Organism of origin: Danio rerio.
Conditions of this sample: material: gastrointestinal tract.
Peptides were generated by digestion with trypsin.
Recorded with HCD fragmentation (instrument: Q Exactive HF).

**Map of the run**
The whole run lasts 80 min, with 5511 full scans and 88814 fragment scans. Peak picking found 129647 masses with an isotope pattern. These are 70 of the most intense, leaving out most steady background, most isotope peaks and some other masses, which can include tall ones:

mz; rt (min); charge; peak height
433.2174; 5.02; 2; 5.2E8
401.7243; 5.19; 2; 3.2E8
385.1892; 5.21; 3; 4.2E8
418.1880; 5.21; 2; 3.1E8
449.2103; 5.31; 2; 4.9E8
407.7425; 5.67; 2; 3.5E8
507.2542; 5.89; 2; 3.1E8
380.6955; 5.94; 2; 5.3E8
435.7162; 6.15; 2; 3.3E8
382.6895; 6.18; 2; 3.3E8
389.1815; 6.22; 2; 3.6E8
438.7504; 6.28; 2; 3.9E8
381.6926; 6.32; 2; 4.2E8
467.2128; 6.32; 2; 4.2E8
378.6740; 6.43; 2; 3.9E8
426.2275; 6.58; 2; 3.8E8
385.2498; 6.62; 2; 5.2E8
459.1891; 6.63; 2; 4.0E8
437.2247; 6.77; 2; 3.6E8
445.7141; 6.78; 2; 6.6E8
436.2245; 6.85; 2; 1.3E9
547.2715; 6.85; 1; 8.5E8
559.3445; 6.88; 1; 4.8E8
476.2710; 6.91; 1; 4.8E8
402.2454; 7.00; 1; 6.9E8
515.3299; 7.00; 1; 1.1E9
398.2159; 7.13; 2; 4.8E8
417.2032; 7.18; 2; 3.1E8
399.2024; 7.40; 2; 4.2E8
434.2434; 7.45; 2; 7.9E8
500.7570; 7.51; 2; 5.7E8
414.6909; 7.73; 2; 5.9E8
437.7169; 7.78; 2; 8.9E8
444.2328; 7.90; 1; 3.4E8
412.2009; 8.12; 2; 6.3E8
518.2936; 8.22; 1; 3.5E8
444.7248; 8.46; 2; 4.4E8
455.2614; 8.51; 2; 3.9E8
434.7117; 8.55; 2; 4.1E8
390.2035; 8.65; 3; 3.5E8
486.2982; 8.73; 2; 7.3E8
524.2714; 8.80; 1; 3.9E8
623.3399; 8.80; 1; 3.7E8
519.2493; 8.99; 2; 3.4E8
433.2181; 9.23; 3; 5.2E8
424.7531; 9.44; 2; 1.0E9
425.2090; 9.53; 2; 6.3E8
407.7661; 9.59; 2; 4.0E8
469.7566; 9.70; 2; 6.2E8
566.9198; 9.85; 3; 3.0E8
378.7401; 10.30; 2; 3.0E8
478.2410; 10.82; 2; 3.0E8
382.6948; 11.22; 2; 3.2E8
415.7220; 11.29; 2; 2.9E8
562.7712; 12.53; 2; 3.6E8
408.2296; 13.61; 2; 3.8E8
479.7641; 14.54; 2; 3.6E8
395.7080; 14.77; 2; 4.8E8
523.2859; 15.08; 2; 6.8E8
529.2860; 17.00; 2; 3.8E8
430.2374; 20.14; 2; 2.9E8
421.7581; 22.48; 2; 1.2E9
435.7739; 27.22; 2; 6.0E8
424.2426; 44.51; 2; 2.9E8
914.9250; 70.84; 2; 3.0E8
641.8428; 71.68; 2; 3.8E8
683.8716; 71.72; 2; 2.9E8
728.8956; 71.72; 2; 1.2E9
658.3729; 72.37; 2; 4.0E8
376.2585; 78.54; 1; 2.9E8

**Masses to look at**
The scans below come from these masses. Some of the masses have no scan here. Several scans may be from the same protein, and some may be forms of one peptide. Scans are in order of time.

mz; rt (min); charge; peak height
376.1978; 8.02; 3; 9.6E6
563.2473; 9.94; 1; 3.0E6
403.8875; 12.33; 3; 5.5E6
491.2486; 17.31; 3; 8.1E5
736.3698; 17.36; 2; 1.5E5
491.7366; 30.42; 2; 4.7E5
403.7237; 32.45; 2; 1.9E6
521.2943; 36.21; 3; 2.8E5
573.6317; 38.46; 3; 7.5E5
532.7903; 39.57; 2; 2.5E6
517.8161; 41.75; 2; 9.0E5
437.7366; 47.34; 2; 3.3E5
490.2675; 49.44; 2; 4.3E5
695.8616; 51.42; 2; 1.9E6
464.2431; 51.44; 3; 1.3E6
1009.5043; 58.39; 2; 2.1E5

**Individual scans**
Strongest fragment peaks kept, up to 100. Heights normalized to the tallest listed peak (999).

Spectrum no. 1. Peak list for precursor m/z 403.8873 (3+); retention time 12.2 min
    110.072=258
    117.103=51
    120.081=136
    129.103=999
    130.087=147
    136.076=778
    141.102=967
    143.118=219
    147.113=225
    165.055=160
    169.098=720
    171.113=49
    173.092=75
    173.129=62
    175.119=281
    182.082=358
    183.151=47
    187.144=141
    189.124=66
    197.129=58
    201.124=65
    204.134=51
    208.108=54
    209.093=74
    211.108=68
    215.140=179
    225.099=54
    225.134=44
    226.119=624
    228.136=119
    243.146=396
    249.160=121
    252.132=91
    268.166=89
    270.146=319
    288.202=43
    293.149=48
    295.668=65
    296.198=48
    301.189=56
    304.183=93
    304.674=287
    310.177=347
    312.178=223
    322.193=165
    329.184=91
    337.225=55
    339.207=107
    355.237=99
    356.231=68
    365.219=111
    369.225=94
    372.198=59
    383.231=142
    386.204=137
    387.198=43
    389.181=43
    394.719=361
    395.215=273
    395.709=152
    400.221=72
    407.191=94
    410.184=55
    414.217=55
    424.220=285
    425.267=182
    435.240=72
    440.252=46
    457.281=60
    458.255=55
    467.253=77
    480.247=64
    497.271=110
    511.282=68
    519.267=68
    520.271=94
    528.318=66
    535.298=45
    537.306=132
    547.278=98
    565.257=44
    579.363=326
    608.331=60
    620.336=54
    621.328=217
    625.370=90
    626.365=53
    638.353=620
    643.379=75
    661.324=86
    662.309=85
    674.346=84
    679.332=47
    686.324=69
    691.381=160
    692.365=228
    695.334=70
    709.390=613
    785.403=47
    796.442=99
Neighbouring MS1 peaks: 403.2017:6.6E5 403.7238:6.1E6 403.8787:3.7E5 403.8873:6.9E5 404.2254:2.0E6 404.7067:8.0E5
Top candidate: YIHSANVLHR, probability 85%
Peak assignments:
* 110.07 = immonium H
* 136.08 = immonium Y
* 175.12 = y1
* 249.16 = a2
* 312.18 = y2
* 414.22 = b3
* 425.27 = y3
* 458.26 = y8-H2O++
* 467.25 = y8++
* 686.32 = b6
* 785.40 = b7
* 796.44 = y7

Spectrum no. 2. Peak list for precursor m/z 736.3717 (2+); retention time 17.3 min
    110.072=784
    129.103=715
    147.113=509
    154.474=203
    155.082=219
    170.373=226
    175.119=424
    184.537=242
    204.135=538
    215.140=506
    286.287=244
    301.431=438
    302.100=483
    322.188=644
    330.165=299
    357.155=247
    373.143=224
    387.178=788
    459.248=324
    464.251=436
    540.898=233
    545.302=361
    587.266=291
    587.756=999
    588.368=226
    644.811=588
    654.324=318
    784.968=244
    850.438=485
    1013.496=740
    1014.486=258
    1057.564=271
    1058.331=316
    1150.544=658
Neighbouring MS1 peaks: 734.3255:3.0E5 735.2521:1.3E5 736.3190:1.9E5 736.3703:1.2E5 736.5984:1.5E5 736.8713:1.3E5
Top candidate: ALHHYGSIEGPYK, probability 90%
Peak assignments:
* 110.07 = immonium H
* 129.10 = y1-H2O
* 147.11 = y1
* 322.19 = b3
* 330.17 = int(SIE)
* 459.25 = b4
* 464.25 = y4
* 850.44 = y8
* 1013.50 = y9

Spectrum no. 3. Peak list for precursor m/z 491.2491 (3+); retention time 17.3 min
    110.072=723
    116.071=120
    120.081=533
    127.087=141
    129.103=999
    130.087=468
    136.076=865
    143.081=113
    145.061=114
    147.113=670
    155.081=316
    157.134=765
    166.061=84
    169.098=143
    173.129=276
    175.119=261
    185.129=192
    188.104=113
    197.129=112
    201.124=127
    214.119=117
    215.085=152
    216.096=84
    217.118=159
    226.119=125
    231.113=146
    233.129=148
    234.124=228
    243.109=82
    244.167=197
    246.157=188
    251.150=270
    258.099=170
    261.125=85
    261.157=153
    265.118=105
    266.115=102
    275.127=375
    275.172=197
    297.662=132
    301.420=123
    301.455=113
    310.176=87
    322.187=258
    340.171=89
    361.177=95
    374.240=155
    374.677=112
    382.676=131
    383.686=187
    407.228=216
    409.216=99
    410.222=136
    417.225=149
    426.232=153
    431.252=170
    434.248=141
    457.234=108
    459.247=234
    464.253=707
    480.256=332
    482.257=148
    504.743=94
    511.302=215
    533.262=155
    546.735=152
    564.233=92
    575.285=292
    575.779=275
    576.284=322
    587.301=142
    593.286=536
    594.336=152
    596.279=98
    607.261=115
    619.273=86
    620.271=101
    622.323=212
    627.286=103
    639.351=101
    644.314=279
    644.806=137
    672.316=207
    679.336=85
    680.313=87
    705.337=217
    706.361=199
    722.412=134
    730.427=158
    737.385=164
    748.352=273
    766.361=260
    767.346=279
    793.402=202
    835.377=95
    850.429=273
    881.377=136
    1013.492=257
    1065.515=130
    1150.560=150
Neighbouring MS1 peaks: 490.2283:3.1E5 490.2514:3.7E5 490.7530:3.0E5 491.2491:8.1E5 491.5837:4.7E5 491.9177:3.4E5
The same neutral mass as scan 2, at another charge and at about the same time. Shared peaks include that scan's b3, b4, y1, y4, y8 and y9.
Top candidate: ALHHYGSIEGPYK, probability 99%
Peak assignments:
* 110.07 = immonium H
* 127.09 = int(GP-CO)
* 129.10 = y1-H2O
* 130.09 = y1-NH3
* 136.08 = immonium Y
* 145.06 = int(GS)
* 147.11 = y1
* 155.08 = int(GP)
* 157.13 = a2
* 173.13 = int(SI-CO)
* 185.13 = b2
* 201.12 = int(SI)
* 233.13 = int(PY-CO)
* 251.15 = int(LH)
* 261.13 = int(PY)
* 275.13 = int(HH)
* 310.18 = y2
* 322.19 = b3
* 340.17 = b6++
* 374.68 = b7-H2O++
* 383.69 = b7++
* 407.23 = y3
* 431.25 = a4
* 459.25 = b4
* 464.25 = y4
* 504.74 = b9++
* 533.26 = b10++
* 575.29 = y5-H2O
* 575.78 = y10++
* 576.28 = y10++ iso1
* 593.29 = y5
* 644.31 = y11++
* 679.34 = b6
* 748.35 = b7-H2O
* 766.36 = b7
* 793.40 = y7
* 850.43 = y8
* 1013.49 = y9
* 1065.52 = b10
* 1150.56 = y10

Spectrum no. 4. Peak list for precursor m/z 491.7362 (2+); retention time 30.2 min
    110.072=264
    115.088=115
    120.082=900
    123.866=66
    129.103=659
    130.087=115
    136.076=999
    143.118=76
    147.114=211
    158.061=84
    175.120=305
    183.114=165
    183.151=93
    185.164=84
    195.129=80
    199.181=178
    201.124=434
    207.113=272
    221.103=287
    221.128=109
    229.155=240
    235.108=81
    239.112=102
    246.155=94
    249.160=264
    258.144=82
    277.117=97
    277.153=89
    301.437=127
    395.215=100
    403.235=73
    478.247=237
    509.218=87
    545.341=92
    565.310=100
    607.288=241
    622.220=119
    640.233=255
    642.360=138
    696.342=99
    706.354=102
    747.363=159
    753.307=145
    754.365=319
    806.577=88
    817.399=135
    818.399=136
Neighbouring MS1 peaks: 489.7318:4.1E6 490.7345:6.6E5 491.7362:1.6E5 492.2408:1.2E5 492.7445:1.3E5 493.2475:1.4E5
Top candidate: unknown

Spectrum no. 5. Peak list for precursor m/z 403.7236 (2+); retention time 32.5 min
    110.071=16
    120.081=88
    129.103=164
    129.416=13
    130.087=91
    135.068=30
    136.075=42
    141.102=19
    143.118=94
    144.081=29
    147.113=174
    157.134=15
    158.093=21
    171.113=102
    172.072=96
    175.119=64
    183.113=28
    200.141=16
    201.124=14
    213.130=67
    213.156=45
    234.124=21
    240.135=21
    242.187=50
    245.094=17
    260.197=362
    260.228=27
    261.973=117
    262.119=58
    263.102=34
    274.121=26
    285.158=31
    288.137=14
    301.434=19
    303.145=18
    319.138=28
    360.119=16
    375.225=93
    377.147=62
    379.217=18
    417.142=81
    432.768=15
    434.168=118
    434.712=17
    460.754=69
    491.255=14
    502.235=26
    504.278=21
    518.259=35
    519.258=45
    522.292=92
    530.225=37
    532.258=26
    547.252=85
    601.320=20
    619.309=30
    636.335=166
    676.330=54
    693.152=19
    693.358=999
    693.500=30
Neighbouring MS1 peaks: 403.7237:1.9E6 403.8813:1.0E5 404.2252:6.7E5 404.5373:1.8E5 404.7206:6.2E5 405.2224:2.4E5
Top candidate: IGNFDLK, probability 99%
Peak assignments:
* 120.08 = immonium F
* 129.10 = y1-H2O
* 130.09 = y1-NH3
* 143.12 = a2
* 147.11 = y1
* 171.11 = b2
* 172.07 = int(GN)
* 234.12 = int(NF-CO)
* 242.19 = y2-H2O
* 260.20 = y2
* 262.12 = int(NF)
* 263.10 = int(FD)
* 285.16 = b3
* 319.14 = int(GNF)
* 375.23 = y3
* 377.15 = int(NFD)
* 434.17 = int(GNFD)
* 504.28 = y4-H2O
* 519.26 = a5
* 522.29 = y4
* 530.23 = b5-NH3
* 547.25 = b5
* 619.31 = y5-NH3
* 636.34 = y5
* 676.33 = y6-NH3
* 693.36 = y6

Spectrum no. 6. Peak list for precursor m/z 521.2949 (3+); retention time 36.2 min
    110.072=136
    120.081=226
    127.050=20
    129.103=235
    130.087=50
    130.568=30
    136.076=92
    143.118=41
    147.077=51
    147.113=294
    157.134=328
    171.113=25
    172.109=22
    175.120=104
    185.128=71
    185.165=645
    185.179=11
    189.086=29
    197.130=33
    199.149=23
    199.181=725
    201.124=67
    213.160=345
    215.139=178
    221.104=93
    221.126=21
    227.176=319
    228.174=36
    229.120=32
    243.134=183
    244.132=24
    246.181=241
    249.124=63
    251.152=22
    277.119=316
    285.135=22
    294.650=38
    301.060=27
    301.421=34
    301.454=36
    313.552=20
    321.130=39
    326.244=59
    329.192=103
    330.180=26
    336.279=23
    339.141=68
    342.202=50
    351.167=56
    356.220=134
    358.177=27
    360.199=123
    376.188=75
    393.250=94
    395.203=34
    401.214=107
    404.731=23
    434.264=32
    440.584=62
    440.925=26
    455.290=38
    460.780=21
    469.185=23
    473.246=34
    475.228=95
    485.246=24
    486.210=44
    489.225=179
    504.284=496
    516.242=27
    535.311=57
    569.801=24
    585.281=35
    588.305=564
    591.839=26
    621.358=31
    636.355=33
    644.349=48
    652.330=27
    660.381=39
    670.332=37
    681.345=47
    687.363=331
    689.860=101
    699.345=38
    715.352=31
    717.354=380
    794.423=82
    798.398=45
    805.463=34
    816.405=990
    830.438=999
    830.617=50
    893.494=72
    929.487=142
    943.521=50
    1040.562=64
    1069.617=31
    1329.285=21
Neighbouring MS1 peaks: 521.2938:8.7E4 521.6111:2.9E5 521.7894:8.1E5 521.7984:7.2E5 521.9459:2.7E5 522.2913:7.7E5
Top candidate: IEHILQAIKDPER, probability 90%
Peak assignments:
* 110.07 = immonium H
* 175.12 = y1
* 215.14 = a2
* 243.13 = b2
* 401.21 = y3
* 516.24 = y4
* 535.31 = y9++
* 591.84 = y10++
* 621.36 = b11-NH3++
* 644.35 = y5
* 660.38 = y11++
* 805.46 = b7
* 1069.62 = y9
Further peaks fit a co-eluting peptide: VILEIDNAR/2 at m/z 521.80, with b2 213.16, b3 326.24, y3 360.20, b4 455.29, y4 475.23, y6 717.35, y7 830.44

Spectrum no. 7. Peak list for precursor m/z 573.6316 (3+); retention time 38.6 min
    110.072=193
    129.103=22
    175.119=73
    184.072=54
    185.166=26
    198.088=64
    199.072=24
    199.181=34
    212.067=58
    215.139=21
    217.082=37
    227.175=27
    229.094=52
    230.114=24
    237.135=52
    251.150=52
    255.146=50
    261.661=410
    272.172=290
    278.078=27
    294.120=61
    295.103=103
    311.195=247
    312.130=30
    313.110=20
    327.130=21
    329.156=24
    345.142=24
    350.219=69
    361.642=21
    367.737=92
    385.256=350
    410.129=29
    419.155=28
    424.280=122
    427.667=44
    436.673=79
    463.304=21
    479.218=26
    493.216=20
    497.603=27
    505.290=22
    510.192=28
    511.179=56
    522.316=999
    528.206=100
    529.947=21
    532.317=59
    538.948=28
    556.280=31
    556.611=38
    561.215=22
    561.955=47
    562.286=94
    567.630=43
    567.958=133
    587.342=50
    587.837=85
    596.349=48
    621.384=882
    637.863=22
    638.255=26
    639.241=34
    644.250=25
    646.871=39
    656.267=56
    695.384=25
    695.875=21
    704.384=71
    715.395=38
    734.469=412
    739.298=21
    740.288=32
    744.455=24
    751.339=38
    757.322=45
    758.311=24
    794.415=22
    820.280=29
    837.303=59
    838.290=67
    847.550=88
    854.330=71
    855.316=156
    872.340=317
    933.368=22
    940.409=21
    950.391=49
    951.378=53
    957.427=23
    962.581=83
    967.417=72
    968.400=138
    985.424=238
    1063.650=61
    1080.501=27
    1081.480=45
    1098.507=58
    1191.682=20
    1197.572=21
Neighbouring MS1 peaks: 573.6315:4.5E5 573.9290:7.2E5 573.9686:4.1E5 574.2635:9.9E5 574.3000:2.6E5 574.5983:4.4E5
Top candidate: no peptide assigned

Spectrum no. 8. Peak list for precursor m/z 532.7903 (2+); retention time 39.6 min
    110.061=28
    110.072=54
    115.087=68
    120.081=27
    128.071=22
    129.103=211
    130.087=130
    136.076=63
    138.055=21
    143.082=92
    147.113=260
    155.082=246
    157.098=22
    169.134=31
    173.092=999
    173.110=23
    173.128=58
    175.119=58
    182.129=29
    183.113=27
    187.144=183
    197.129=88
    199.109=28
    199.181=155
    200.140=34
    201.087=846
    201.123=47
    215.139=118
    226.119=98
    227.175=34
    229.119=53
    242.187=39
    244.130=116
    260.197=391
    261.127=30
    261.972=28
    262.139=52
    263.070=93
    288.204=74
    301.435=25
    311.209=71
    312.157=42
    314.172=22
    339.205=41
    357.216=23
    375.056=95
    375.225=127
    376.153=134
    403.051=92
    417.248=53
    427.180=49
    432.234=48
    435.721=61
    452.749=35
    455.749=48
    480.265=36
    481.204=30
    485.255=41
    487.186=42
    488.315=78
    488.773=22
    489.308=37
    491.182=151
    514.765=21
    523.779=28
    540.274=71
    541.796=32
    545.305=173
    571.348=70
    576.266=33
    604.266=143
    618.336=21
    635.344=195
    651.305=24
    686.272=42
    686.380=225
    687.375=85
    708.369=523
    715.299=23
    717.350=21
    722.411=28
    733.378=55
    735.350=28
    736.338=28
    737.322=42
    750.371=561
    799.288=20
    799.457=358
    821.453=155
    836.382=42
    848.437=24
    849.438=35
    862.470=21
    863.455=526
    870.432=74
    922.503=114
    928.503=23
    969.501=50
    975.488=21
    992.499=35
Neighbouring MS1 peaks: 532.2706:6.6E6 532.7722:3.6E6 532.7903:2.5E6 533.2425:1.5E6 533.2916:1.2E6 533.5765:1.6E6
Top candidate: AATLYQELR, probability 99%
Peak assignments:
* 115.09 = a2
* 136.08 = immonium Y
* 143.08 = b2
* 175.12 = y1
* 226.12 = b3-H2O
* 244.13 = b3
* 288.20 = y2
* 339.21 = b4-H2O
* 357.22 = b4
* 417.25 = y3
* 452.75 = y7-H2O++
* 545.31 = y4
* 708.37 = y5
* 821.45 = y6
* 922.50 = y7
Further peaks fit a co-eluting peptide: AEIDM[Oxidation]LDIK/2 at m/z 532.27, with y1 147.11, b2 201.09, y2 260.20, b3 314.17, y3 375.23, y5 635.34, y6 750.37, y7 863.46, y8 992.50

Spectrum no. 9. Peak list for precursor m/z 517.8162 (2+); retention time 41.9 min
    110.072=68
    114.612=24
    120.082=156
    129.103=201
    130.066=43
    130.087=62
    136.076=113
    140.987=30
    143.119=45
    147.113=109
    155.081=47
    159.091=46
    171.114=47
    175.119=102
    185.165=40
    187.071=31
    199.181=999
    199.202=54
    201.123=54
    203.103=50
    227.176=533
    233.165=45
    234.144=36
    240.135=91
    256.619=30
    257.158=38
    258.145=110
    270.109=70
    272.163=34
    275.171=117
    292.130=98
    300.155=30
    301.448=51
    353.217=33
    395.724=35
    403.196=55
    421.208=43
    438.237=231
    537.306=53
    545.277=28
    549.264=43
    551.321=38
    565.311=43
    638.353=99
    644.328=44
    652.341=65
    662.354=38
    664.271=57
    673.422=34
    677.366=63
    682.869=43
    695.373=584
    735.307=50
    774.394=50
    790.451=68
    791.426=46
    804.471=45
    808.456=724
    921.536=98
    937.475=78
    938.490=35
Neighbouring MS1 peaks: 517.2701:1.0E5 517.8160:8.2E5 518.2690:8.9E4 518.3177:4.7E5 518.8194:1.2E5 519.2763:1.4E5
Top candidate: LLIGTVYQK, probability 99%
Peak assignments:
* 129.10 = y1-H2O
* 130.09 = y1-NH3
* 136.08 = immonium Y
* 143.12 = int(IG-CO)
* 147.11 = y1
* 171.11 = int(IG)
* 199.18 = a2
* 201.12 = int(TV)
* 227.18 = b2
* 258.15 = y2-NH3
* 272.16 = int(IGT)
* 275.17 = y2
* 292.13 = int(YQ)
* 395.72 = y7-H2O++
* 421.21 = y3-NH3
* 438.24 = y3
* 537.31 = y4
* 638.35 = y5
* 677.37 = y6-H2O
* 695.37 = y6
* 790.45 = y7-H2O
* 791.43 = y7-NH3
* 808.46 = y7
* 921.54 = y8

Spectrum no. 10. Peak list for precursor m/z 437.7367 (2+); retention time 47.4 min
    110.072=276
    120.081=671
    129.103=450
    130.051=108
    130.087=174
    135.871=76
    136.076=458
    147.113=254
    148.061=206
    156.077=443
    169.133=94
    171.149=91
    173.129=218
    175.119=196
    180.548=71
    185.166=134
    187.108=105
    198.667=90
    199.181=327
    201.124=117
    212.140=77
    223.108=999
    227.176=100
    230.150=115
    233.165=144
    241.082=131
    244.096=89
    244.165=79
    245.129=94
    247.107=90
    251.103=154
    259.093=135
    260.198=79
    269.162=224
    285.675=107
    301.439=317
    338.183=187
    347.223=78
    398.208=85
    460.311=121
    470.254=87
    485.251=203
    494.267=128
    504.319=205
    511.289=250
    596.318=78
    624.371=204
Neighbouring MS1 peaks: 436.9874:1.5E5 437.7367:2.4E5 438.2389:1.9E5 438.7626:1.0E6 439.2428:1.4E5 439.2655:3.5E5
Top candidate: SYLIEIH, probability 98%
Peak assignments:
* 110.07 = immonium H
* 136.08 = immonium Y
* 156.08 = y1
* 223.11 = a2
* 251.10 = b2
* 269.16 = y2
* 398.21 = y3
* 511.29 = y4
* 624.37 = y5

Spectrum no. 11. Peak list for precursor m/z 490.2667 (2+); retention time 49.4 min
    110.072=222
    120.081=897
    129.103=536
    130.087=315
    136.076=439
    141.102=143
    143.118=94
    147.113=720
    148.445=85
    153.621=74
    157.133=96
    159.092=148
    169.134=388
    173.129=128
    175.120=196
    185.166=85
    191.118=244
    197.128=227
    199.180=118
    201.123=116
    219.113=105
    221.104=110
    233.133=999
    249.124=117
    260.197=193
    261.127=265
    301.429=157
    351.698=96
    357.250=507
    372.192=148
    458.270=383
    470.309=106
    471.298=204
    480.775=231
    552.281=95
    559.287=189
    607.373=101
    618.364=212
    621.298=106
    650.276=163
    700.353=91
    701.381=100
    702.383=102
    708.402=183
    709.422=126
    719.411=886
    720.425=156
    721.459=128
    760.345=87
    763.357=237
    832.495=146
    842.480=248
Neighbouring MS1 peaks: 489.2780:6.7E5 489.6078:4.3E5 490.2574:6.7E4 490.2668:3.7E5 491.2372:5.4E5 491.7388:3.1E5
Top candidate: M[Oxidation]LTFNPLK, probability 99%
Peak assignments:
* 120.08 = immonium F
* 129.10 = y1-H2O
* 130.09 = y1-NH3
* 147.11 = y1
* 197.13 = b2-CH4SO
* 233.13 = a2
* 249.12 = int(TF)
* 260.20 = y2
* 261.13 = b2
* 351.70 = y6-NH3++
* 357.25 = y3
* 458.27 = p-CH4SO++
* 471.30 = y4
* 559.29 = b5-CH4SO
* 618.36 = y5
* 702.38 = y6-NH3
* 719.41 = y6
* 832.50 = y7

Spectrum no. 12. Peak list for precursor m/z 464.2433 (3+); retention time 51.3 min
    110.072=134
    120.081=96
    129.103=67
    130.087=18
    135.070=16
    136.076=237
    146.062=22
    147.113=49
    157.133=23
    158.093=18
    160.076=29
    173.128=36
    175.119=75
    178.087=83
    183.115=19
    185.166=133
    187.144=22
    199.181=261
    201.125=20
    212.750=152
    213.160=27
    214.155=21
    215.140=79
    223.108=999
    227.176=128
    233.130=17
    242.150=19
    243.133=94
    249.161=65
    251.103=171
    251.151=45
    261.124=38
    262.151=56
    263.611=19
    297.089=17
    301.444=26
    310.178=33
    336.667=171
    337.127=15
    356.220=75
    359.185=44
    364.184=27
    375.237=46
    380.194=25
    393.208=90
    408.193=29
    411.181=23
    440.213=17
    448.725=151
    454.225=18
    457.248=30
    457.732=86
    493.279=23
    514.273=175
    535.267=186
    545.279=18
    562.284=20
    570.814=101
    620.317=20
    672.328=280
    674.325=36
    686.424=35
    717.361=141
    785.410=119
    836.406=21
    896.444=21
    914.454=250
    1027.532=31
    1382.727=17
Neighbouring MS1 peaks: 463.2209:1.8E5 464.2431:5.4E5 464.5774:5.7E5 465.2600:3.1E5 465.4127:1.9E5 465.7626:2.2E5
Compared with scan 10, the neutral mass is about 516.25 Da heavier. The peaks in common include scan 10's b2. Shifted by that mass: scan 10's y1 to 672.33 (y5 here), y2 to 785.41 (y6 here), y3 to 914.45 (y7 here), y4 to 1027.53 (y8 here).
Top candidate: SYLIEIHC[Carbamidomethyl]ISR, probability 99%
Peak assignments:
* 110.07 = immonium H
* 136.08 = immonium Y
* 158.09 = y1-NH3
* 173.13 = int(IS-CO)
* 175.12 = y1
* 183.12 = int(IS-H2O)
* 199.18 = int(LI-CO)
* 201.13 = int(IS)
* 215.14 = int(IE-CO)
* 223.11 = a2
* 227.18 = int(LI)
* 243.13 = int(IE)
* 251.10 = b2
* 251.15 = int(IH)
* 262.15 = y2
* 336.67 = y5++
* 356.22 = int(LIE)
* 364.18 = b3
* 375.24 = y3
* 380.19 = int(EIH)
* 393.21 = y6++
* 411.18 = int(IHC[Carbamidomethyl])
* 448.73 = y7-H2O++
* 457.73 = y7++
* 493.28 = int(IEIH)
* 514.27 = y8++
* 535.27 = y4
* 570.81 = y9++
* 672.33 = y5
* 785.41 = y6
* 896.44 = y7-H2O
* 914.45 = y7
* 1027.53 = y8

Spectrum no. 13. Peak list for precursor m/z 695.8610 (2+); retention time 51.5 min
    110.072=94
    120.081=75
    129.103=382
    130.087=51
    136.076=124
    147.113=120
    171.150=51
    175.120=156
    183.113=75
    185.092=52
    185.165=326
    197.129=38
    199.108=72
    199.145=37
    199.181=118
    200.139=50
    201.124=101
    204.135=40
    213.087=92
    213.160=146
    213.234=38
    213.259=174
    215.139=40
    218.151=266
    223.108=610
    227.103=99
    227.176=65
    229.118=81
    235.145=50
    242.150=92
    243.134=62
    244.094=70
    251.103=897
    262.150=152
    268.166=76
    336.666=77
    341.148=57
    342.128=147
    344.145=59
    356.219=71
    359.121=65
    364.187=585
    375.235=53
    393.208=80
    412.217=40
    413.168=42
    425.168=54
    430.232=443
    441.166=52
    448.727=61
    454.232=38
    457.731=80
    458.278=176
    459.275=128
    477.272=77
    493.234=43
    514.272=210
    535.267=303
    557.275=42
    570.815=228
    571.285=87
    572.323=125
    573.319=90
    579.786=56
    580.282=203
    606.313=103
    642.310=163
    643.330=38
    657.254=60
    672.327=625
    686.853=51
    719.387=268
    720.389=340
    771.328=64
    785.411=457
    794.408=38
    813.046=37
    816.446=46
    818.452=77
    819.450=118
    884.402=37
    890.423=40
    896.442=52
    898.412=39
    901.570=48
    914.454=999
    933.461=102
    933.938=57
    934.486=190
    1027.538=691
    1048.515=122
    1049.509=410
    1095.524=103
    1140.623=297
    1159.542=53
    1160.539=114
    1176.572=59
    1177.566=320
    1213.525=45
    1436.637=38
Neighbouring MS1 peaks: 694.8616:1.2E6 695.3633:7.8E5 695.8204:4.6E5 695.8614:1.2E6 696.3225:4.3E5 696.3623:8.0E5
The same neutral mass as scan 12, at another charge and at about the same time. The peaks in common include that scan's y5++, y6, y6++, y7, y7++, y8, y8++ and y9++.
Top candidate: SYLIEIHC[Carbamidomethyl]ISR, probability 99%
Peak assignments:
* 110.07 = immonium H
* 136.08 = immonium Y
* 175.12 = y1
* 183.11 = int(IS-H2O)
* 199.18 = int(LI-CO)
* 201.12 = int(IS)
* 215.14 = int(IE-CO)
* 223.11 = a2
* 227.18 = int(LI)
* 243.13 = int(IE)
* 251.10 = b2
* 262.15 = y2
* 336.67 = y5++
* 356.22 = int(LIE)
* 364.19 = b3
* 375.24 = y3
* 393.21 = y6++
* 448.73 = y7-H2O++
* 457.73 = y7++
* 477.27 = b4
* 514.27 = y8++
* 535.27 = y4
* 570.82 = y9++
* 606.31 = b5
* 672.33 = y5
* 686.85 = p-H2O++
* 785.41 = y6
* 896.44 = y7-H2O
* 914.45 = y7
* 1027.54 = y8
* 1140.62 = y9

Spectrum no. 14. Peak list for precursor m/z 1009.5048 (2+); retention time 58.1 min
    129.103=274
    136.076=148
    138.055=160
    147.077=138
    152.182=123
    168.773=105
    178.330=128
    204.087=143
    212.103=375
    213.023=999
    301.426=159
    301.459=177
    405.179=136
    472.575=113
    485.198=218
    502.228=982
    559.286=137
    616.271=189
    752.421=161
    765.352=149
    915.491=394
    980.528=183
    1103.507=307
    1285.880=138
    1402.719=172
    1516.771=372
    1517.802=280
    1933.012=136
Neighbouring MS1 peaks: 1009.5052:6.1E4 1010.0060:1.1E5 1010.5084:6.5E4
Top candidate: LDKPQGLYPNYLNPNSGQ, probability 90%
Peak assignments:
* 136.08 = immonium Y
* 147.08 = y1
* 212.10 = int(PN)
* 405.18 = y4
* 485.20 = y5-NH3
* 502.23 = y5
* 559.29 = int(PQGLY)
* 616.27 = y6
* 752.42 = b7
* 915.49 = b8
* 1103.51 = y10
* 1402.72 = b12
* 1516.77 = b13

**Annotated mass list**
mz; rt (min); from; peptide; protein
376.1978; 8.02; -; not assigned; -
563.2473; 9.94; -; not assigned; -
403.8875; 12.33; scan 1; YIHSANVLHR; mapk3
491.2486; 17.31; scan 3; ALHHYGSIEGPYK; mogs
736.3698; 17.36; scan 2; ALHHYGSIEGPYK; mogs
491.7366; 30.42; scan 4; not assigned; -
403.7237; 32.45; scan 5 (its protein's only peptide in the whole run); IGNFDLK; tm7sf2 (rests on one peptide)
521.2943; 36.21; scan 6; IEHILQAIKDPER; mogs
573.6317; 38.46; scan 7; not assigned; -
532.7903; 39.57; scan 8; AATLYQELR; mogs
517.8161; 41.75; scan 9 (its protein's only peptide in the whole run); LLIGTVYQK; pon3.2 (rests on one peptide)
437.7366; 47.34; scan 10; SYLIEIH; cav1
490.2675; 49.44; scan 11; M[Oxidation]LTFNPLK; mapk3
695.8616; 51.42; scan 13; SYLIEIHC[Carbamidomethyl]ISR; cav1
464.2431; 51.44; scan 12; SYLIEIHC[Carbamidomethyl]ISR; cav1
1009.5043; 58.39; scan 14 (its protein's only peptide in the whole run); LDKPQGLYPNYLNPNSGQ; man1a1 (rests on one peptide)

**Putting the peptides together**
- Scans 1 and 11: 2 peptides of Mitogen-activated protein kinase 3 isoform X1 (mapk3, A0AC58IIH5). These scans cover residues 170-179 and 324-331 of its 392 residues.
- Scans 2, 3, 6 and 8: 3 peptides of Mannosyl-oligosaccharide glucosidase isoform X1 (mogs, A0AC58JCS0). These scans cover residues 713-725, 769-781 and 784-792 of its 841 residues.
- Scans 10, 12 and 13: 2 peptides of Caveolin (cav1, Q6YLH9). These scans cover residues 139-149 of its 181 residues.